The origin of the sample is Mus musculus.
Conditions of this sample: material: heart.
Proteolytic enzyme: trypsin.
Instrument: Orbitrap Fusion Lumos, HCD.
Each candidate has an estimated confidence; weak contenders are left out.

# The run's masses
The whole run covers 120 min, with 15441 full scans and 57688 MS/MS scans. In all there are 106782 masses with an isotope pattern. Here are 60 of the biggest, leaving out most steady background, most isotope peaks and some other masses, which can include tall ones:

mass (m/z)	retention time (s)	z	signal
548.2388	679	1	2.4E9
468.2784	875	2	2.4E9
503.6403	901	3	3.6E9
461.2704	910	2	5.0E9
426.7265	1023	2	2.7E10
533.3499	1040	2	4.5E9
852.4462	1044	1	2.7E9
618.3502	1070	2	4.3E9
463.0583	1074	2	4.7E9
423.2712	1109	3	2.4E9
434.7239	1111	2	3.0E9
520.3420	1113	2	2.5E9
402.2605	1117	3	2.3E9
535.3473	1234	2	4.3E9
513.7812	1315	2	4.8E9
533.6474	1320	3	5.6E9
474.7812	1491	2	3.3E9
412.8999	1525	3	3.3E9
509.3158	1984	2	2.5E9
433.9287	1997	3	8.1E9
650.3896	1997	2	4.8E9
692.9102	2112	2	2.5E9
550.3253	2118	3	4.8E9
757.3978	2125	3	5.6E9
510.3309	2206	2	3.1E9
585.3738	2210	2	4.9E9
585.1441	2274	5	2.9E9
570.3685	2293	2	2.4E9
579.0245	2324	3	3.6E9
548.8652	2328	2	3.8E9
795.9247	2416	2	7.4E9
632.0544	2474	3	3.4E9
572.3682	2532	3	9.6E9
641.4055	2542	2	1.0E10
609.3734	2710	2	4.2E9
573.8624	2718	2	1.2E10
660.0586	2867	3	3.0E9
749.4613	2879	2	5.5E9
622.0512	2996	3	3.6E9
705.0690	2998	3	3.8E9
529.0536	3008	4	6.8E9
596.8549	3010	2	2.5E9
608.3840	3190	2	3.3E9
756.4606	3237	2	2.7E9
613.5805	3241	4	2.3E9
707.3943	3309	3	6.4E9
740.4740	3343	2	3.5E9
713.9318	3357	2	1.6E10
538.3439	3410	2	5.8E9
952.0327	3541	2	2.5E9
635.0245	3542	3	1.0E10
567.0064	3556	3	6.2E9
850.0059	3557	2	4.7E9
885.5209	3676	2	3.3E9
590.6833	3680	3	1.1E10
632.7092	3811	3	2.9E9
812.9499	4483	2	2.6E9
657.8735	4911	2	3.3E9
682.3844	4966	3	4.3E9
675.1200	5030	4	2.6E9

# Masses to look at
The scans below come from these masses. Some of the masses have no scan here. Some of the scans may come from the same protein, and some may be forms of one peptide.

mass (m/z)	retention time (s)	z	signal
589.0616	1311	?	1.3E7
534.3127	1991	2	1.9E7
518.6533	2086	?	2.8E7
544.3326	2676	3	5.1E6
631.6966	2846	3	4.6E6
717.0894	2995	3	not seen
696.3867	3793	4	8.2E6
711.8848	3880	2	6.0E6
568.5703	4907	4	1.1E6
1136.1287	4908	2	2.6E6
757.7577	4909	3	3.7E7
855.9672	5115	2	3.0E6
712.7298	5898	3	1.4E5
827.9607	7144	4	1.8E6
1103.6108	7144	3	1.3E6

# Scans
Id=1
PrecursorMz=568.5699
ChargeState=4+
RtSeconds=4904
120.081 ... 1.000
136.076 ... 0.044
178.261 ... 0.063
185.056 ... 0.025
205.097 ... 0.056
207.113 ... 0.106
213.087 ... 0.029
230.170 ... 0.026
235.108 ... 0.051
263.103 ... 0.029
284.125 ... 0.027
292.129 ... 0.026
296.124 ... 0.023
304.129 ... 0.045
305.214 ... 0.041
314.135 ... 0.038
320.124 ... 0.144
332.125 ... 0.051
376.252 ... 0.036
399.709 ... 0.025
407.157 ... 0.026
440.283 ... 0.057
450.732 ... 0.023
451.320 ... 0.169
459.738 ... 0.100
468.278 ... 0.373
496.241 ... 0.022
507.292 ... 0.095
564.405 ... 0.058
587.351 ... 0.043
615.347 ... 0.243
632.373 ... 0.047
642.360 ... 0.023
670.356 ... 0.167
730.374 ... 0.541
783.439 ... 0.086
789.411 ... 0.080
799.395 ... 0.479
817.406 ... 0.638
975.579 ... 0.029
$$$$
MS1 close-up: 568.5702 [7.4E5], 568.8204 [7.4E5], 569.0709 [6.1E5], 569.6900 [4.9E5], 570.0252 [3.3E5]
Fragment matches:
- 451.320: y(1) +K[TMTpro]
- 564.405: y(2) +L
- 975.579: y(6)
- 376.252: b(1) +[TMTpro]-A
- 507.292: b(2) +M
- 670.356: b(3) +Y
- 783.439: b(4) +L
- 642.360: a(3)
- 136.076: Y immonium
- 305.214: intact tag
Leading candidate: [TMTpro]-AMYLPDTLSPADQLK[TMTpro], probability 90%

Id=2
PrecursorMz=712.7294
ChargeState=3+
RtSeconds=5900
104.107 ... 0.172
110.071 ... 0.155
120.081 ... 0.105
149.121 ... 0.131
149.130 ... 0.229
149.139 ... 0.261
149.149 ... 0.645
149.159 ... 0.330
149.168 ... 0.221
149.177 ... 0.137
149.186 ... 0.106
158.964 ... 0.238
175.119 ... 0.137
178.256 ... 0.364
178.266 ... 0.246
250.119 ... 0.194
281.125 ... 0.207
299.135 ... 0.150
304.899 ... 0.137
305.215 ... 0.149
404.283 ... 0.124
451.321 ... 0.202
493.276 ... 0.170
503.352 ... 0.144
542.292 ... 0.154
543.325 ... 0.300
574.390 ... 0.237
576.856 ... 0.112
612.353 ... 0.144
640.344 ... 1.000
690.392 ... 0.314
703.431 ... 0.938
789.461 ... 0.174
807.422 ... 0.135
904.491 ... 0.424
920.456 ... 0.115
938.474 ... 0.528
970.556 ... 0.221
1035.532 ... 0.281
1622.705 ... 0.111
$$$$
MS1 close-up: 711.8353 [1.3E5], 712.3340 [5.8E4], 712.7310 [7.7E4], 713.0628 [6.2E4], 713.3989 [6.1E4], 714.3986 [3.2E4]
Fragment matches:
- 175.119: y(1) +R
- 543.325: y(5)
- 690.392: y(6) +F
- 789.461: y(7) +V
- 904.491: y(8) +D
- 1035.532: y(9) +M
- 404.283: b(1) +[TMTpro]-V
- 503.352: b(2) +V
- 574.390: b(3) +A
- 703.431: b(4) +E
- 970.556: b(7)-H2O
- 120.081: F immonium
- 305.215: intact tag
Leading candidate: [TMTpro]-VVAEPTSLMDVFPTVAR, probability 99%

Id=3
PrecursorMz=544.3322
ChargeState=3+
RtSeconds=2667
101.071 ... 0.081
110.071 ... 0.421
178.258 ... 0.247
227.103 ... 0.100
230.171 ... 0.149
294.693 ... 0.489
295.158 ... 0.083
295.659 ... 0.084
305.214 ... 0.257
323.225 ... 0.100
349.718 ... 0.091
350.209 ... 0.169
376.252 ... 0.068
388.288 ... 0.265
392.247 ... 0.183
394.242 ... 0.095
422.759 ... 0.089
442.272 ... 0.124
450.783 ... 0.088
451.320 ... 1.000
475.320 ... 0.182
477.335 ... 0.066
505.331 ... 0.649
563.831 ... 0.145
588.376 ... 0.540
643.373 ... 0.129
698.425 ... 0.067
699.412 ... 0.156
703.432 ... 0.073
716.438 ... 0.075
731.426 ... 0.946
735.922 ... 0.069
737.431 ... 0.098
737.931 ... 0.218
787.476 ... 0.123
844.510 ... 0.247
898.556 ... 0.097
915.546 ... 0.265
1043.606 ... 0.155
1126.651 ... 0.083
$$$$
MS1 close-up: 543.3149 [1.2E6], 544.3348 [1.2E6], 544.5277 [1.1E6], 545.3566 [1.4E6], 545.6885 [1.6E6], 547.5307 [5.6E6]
Fragment matches:
- 451.320: y(1) +K[TMTpro]
- 588.376: y(2) +H
- 294.693: y(2) 2+
- 716.438: y(3) +Q
- 787.476: y(4) +A
- 394.242: y(4) 2+
- 450.783: y(5) 2+ +L
- 1126.651: y(7) +PE
- 563.831: y(7) 2+
- 392.247: b(1) +[TMTpro]-S
- 505.331: b(2) +L
- 731.426: b(4) +PE
- 844.510: b(5) +L
- 915.546: b(6) +A
- 1043.606: b(7) +Q
- 698.425: y(3)-H2O
- 699.412: y(3)-NH3
- 350.209: y(3)-NH3 2+
- 442.272: y(5)-NH3 2+
- 477.335: a(2)
- 703.432: a(4)
- 227.103: internal-PE
- 101.071: Q immonium
- 110.071: H immonium
- 305.214: intact tag
Leading candidate: [TMTpro]-SLPELAQHK[TMTpro], probability 99%

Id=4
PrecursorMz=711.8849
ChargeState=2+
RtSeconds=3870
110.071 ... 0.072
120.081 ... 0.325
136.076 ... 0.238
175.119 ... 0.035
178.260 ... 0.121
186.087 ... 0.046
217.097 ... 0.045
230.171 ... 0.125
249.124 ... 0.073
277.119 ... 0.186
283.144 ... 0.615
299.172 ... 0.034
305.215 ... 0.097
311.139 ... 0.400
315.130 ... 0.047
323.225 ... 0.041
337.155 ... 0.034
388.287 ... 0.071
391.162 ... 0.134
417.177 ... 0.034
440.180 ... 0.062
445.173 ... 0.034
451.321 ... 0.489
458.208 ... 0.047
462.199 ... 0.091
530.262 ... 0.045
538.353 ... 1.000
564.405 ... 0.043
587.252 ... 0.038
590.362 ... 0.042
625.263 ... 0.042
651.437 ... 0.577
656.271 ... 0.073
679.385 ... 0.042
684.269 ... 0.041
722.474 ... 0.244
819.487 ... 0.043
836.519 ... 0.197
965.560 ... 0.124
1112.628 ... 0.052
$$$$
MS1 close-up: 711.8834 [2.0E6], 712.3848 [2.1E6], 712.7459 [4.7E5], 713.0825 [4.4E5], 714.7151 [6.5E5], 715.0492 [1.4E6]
Fragment matches:
- 451.321: y(1) +K[TMTpro]
- 538.353: y(2) +S
- 651.437: y(3) +L
- 722.474: y(4) +A
- 836.519: y(5) +N
- 965.560: y(6) +E
- 1112.628: y(7) +F
- 311.139: b(2) +FY
- 458.208: b(3) +F
- 587.252: b(4) +E
- 819.487: y(5)-NH3
- 684.269: b(5)-NH3
- 283.144: a(2)
- 186.087: internal-NA
- 249.124: internal-FE-CO
- 277.119: internal-FE
- 299.172: internal-NAL
- 315.130: internal-ENA
- 391.162: internal-FEN
- 440.180: internal-YFE
- 462.199: internal-FENA
- 120.081: F immonium
- 136.076: Y immonium
- 305.215: intact tag
Leading candidate: FYFENALSK[TMTpro], probability 99%

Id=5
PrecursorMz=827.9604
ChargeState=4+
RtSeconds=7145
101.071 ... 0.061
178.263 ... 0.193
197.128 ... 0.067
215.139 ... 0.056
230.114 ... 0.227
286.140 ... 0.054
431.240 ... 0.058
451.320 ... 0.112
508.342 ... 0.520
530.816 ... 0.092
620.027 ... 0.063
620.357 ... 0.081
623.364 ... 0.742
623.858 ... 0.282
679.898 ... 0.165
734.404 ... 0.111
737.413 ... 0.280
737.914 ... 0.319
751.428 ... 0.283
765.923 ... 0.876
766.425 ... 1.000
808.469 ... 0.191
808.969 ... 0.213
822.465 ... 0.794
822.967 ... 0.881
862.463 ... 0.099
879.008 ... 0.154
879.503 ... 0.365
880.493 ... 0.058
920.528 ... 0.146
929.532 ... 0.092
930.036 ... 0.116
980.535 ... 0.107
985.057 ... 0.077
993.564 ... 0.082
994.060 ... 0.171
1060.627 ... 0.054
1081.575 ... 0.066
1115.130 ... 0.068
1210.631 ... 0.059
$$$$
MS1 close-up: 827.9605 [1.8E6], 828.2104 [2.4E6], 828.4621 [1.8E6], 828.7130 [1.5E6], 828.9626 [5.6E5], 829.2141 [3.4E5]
Fragment matches:
- 451.320: y(1) +K[TMTpro]
- 508.342: y(2) +G
- 623.364: y(3) +D
- 751.428: y(4) +Q
- 980.535: y(6) +TQ
- 1081.575: y(7) +T
- 1210.631: y(8) +E
- 1060.627: b(6)
- 530.816: b(6) 2+
- 679.898: b(9) 2+ +GQI
- 737.413: b(10) 2+ +D
- 765.923: b(11) 2+ +G
- 822.465: b(12) 2+ +L
- 879.008: b(13) 2+ +I
- 929.532: b(14) 2+ +T
- 993.564: b(15) 2+ +Q
- 734.404: y(4)-NH3
- 862.463: y(5)-NH3
- 431.240: y(5)-H2O 2+
- 920.528: b(14)-H2O 2+
- 985.057: b(15)-NH3 2+
- 197.128: internal-IT-H2O
- 215.139: internal-IT
- 230.114: internal-TQ
- 286.140: internal-IDG
- 101.071: Q immonium
- 737.914: b(10) 2+ iso1
- 766.425: b(11) 2+ iso1
- 822.967: b(12) 2+ iso1
- 930.036: b(14) 2+ iso1
- 994.060: b(15) 2+ iso1
Leading candidate: [TMTpro]-RVQQMIGQIDGLITQLETTQQDGK[TMTpro], probability 99%

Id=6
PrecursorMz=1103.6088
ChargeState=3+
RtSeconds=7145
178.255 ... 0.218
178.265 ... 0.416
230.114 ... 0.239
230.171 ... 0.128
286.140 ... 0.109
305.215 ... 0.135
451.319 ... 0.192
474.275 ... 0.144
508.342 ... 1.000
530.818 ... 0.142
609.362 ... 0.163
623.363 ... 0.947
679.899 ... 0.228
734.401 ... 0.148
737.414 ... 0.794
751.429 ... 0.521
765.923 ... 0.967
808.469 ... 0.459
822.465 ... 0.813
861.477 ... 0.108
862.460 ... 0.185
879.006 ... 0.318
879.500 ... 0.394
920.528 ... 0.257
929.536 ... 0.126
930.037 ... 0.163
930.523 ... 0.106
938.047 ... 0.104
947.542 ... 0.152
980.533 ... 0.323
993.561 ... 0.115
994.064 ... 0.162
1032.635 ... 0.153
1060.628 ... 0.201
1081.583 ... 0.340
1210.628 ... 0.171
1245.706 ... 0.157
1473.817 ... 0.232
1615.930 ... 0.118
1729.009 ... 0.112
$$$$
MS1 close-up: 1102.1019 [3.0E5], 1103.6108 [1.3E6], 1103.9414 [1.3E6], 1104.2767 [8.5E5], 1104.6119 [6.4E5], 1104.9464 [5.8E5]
Same neutral mass as scan 5, at another charge and at about the same time. Recurring here: that scan's b(15) 2+, y(1), y(2), y(3), y(4), y(6), y(7) and y(8).
Fragment matches:
- 451.319: y(1) +K[TMTpro]
- 508.342: y(2) +G
- 623.363: y(3) +D
- 751.429: y(4) +Q
- 980.533: y(6) +TQ
- 1081.583: y(7) +T
- 1210.628: y(8) +E
- 947.542: b(5)
- 474.275: b(5) 2+
- 1060.628: b(6) +I
- 530.818: b(6) 2+
- 1245.706: b(8) +GQ
- 679.899: b(9) 2+ +I
- 1473.817: b(10) +D
- 737.414: b(10) 2+
- 765.923: b(11) 2+ +G
- 822.465: b(12) 2+ +L
- 879.006: b(13) 2+ +I
- 929.536: b(14) 2+ +T
- 993.561: b(15) 2+ +Q
- 734.401: y(4)-NH3
- 861.477: y(5)-H2O
- 862.460: y(5)-NH3
- 930.523: b(5)-NH3
- 920.528: b(14)-H2O 2+
- 1032.635: a(6)
- 230.114: internal-TQ
- 286.140: internal-IDG
- 305.215: intact tag
- 879.500: b(13) 2+ iso1
- 930.037: b(14) 2+ iso1
- 994.064: b(15) 2+ iso1
Leading candidate: [TMTpro]-RVQQMIGQIDGLITQLETTQQDGK[TMTpro], probability 99%

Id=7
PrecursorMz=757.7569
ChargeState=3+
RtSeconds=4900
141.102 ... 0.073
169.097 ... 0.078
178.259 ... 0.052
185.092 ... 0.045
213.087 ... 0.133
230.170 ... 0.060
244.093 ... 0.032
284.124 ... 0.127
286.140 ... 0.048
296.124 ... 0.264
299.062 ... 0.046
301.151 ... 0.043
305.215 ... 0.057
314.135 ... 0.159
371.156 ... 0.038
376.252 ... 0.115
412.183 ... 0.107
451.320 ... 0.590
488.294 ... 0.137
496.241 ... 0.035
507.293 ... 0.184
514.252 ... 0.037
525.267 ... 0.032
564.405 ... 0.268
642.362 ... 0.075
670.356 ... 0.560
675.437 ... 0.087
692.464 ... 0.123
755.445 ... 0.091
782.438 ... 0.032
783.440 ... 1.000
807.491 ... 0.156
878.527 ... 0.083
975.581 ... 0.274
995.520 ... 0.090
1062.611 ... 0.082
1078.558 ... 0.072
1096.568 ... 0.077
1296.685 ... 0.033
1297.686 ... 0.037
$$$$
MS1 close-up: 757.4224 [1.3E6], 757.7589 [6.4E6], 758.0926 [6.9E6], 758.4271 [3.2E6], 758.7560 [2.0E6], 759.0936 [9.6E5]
The same neutral mass as scan 1, at another charge and at about the same time. Shared peaks include scan 1's b(1), b(2), b(3), b(4), y(1), y(2) and y(6).
Fragment matches:
- 451.320: y(1) +K[TMTpro]
- 564.405: y(2) +L
- 692.464: y(3) +Q
- 807.491: y(4) +D
- 878.527: y(5) +A
- 975.581: y(6) +P
- 488.294: y(6) 2+
- 1062.611: y(7) +S
- 376.252: b(1) +[TMTpro]-A
- 507.293: b(2) +M
- 670.356: b(3) +Y
- 783.440: b(4) +L
- 995.520: b(6) +PD
- 1096.568: b(7) +T
- 1296.685: b(9) +LS
- 675.437: y(3)-NH3
- 1078.558: b(7)-H2O
- 642.362: a(3)
- 755.445: a(4)
- 141.102: internal-PA-CO
- 169.097: internal-PA
- 185.092: internal-SP
- 213.087: internal-PD
- 244.093: internal-DQ
- 284.124: internal-PAD
- 296.124: internal-PDT-H2O
- 314.135: internal-PDT
- 371.156: internal-SPAD
- 412.183: internal-PADQ
- 514.252: internal-PDTLS
- 525.267: internal-PADQL
- 305.215: intact tag
- 1297.686: b(9) iso1
Leading candidate: [TMTpro]-AMYLPDTLSPADQLK[TMTpro], probability 99%

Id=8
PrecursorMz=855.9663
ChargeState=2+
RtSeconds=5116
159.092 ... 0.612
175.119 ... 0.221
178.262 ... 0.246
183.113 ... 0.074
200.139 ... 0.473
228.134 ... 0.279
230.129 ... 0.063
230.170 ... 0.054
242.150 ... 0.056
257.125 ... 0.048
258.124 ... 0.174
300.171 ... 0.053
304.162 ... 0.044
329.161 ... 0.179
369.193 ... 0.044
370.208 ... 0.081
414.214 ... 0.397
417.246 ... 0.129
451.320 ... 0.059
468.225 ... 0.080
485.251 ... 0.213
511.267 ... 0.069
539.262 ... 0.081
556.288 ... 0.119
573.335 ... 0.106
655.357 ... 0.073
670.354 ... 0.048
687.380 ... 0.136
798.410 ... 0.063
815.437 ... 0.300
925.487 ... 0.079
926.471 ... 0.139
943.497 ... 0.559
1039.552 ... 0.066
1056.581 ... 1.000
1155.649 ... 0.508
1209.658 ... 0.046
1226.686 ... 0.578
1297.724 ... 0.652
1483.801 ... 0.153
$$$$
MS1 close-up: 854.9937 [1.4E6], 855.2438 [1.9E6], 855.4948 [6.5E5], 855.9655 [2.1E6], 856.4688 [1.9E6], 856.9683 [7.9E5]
Fragment matches:
- 175.119: y(1) +R
- 304.162: y(2) +E
- 417.246: y(3) +L
- 573.335: y(5) +GV
- 687.380: y(6) +N
- 815.437: y(7) +Q
- 943.497: y(8) +Q
- 1056.581: y(9) +L
- 1155.649: y(10) +V
- 1226.686: y(11) +A
- 1297.724: y(12) +A
- 1483.801: y(13) +W
- 228.134: b(2) +NL
- 414.214: b(3) +W
- 485.251: b(4) +A
- 556.288: b(5) +A
- 655.357: b(6) +V
- 670.354: y(6)-NH3
- 798.410: y(7)-NH3
- 925.487: y(8)-H2O
- 926.471: y(8)-NH3
- 1039.552: y(9)-NH3
- 1209.658: y(11)-NH3
- 468.225: b(4)-NH3
- 539.262: b(5)-NH3
- 200.139: a(2)
- 230.129: internal-WA-CO
- 242.150: internal-LQ
- 257.125: internal-QQ
- 258.124: internal-WA
- 300.171: internal-LW
- 329.161: internal-WAA
- 370.208: internal-LQQ
- 159.092: W immonium
Leading candidate: NLWAAVLQQNGVLER, probability 99%

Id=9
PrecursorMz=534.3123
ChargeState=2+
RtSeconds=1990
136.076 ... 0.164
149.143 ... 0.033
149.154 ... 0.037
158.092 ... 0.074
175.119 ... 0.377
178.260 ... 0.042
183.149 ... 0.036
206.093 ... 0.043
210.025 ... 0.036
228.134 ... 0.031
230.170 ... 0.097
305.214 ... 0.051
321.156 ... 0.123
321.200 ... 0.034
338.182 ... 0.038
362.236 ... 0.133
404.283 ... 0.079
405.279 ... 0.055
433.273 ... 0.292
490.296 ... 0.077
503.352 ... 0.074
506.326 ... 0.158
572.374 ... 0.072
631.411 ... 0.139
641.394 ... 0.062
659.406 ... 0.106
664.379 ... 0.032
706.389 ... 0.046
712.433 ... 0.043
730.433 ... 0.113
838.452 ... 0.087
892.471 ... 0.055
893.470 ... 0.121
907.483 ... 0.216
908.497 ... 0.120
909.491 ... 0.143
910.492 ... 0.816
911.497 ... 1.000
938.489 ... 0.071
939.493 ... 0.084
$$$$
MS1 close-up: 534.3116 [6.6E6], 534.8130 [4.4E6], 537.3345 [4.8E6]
Fragment matches:
- 175.119: y(1) +R
- 338.182: y(2) +Y
- 706.389: y(6)
- 362.236: b(1) +[TMTpro]-G
- 572.374: b(3) +PL
- 659.406: b(4) +S
- 158.092: y(1)-NH3
- 321.156: y(2)-NH3
- 641.394: b(4)-H2O
- 712.433: b(5)-H2O
- 631.411: a(4)
- 136.076: Y immonium
- 305.214: intact tag
Leading candidate: [TMTpro]-GPLSAYR, probability 99%

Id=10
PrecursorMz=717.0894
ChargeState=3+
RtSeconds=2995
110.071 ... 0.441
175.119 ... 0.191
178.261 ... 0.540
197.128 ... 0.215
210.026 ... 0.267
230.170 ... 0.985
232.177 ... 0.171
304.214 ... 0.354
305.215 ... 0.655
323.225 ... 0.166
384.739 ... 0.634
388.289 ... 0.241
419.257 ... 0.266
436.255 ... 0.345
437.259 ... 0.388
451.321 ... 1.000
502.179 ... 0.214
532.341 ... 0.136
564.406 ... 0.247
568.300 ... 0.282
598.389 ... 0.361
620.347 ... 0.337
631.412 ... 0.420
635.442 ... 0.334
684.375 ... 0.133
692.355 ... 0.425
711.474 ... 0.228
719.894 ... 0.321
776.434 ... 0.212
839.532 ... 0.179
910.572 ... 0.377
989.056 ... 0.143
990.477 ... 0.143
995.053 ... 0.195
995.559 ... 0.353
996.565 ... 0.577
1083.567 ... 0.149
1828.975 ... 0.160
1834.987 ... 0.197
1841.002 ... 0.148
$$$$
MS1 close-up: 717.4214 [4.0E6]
Fragment matches:
- 451.321: y(1) +K[TMTpro]
- 598.389: y(2) +F
- 711.474: y(3) +L
- 839.532: y(5) +GA
- 910.572: y(6) +A
- 419.257: b(1) +[TMTpro]-N
- 692.355: b(4) +GTD
- 620.347: b(6) 2+ +K[TMTpro]D
- 684.375: b(8) 2+ +AG
- 719.894: b(9) 2+ +A
- 776.434: b(10) 2+ +L
- 305.215: intact tag
Leading candidate: [TMTpro]-NGTDK[TMTpro]DAGALFK[TMTpro], probability 99%

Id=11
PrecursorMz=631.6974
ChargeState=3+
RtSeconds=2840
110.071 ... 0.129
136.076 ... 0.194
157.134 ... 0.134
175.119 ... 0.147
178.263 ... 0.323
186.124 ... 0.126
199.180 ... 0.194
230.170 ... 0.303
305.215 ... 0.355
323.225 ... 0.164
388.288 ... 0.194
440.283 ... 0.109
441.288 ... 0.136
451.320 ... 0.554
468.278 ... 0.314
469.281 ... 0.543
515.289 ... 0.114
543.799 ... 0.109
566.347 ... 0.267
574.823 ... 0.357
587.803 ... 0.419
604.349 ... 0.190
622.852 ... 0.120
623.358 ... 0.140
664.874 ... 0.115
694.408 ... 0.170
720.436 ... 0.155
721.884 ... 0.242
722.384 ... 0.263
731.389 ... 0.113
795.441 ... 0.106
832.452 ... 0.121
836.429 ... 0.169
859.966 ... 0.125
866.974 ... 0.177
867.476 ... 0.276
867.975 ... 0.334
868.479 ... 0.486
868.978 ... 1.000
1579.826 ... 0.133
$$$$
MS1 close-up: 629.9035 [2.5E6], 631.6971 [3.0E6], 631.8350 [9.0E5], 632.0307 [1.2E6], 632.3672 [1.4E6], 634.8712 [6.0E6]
Fragment matches:
- 451.320: y(1) +K[TMTpro]
- 566.347: y(2) +D
- 694.408: y(3) +Q
- 515.289: b(5) 2+
- 543.799: b(6) 2+ +G
- 721.884: b(9) 2+ +LQD
- 720.436: b(3)-NH3
- 136.076: Y immonium
- 305.215: intact tag
- 722.384: b(9) 2+ iso1
Leading candidate: [TMTpro]-RLYYEGLQDK[TMTpro], probability 99%

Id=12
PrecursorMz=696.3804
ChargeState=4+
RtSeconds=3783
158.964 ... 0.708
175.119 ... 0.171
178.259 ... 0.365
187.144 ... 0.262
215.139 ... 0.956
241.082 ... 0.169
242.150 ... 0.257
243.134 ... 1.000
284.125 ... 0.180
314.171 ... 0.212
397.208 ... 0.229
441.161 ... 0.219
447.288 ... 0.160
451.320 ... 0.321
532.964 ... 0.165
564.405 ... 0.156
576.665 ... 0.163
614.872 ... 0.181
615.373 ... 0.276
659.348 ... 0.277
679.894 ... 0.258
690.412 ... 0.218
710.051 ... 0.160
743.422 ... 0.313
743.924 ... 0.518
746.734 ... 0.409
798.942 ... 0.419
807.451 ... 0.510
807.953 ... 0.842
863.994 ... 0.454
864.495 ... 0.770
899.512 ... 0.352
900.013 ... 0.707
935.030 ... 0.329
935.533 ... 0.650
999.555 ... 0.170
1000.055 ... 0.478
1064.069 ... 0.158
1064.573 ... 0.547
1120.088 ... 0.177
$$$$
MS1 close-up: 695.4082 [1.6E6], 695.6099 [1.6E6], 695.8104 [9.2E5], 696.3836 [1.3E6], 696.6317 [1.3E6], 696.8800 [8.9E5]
Fragment matches:
- 175.119: y(1) +R
- 614.872: y(7) 2+
- 743.422: y(9) 2+ +QE
- 807.451: y(10) 2+ +Q
- 863.994: y(11) 2+ +I
- 899.512: y(12) 2+ +A
- 935.030: y(13) 2+ +A
- 999.555: y(14) 2+ +E
- 1064.069: y(15) 2+ +E
- 243.134: b(2) +LE
- 314.171: b(3) +A
- 798.942: y(10)-NH3 2+
- 397.208: b(4)-H2O
- 215.139: a(2)
- 743.924: y(9) 2+ iso1
- 807.953: y(10) 2+ iso1
- 864.495: y(11) 2+ iso1
- 900.013: y(12) 2+ iso1
- 935.533: y(13) 2+ iso1
Leading candidate: LEATLQEEAAIQQEHLEELK[TMTpro]R, probability 99%

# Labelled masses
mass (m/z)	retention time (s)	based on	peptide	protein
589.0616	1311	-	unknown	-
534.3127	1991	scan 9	[TMTpro]-GPLSAYR	Acox3
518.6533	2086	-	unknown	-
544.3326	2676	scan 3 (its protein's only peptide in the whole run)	[TMTpro]-SLPELAQHK[TMTpro]	Borcs8 (rests on one peptide)
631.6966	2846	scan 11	[TMTpro]-RLYYEGLQDK[TMTpro]	Hgs
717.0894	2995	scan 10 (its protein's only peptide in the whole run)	[TMTpro]-NGTDK[TMTpro]DAGALFK[TMTpro]	Casp7 (rests on one peptide)
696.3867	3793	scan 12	LEATLQEEAAIQQEHLEELK[TMTpro]R	Letm1
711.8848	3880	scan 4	FYFENALSK[TMTpro]	Camk2d
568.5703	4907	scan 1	[TMTpro]-AMYLPDTLSPADQLK[TMTpro]	Letm1
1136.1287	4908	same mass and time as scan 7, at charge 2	[TMTpro]-AMYLPDTLSPADQLK[TMTpro]	Letm1
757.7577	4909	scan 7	[TMTpro]-AMYLPDTLSPADQLK[TMTpro]	Letm1
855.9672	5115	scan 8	NLWAAVLQQNGVLER	Acox3
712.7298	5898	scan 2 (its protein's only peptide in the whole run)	[TMTpro]-VVAEPTSLMDVFPTVAR	Sts (rests on one peptide)
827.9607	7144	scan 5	[TMTpro]-RVQQMIGQIDGLITQLETTQQDGK[TMTpro]	Letm1
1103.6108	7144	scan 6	[TMTpro]-RVQQMIGQIDGLITQLETTQQDGK[TMTpro]	Letm1

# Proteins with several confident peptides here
- Scans 1, 5, 6, 7 and 12: 3 peptides of Mitochondrial proton/calcium exchanger protein (Letm1, Q9Z2I0). These scans cover residues 419-433, 465-485 and 610-633 of its 738 residues.
- Scans 8 and 9: 2 peptides of Peroxisomal acyl-coenzyme A oxidase 3 (Acox3, Q9EPL9). These scans cover residues 19-25 and 665-679 of its 700 residues.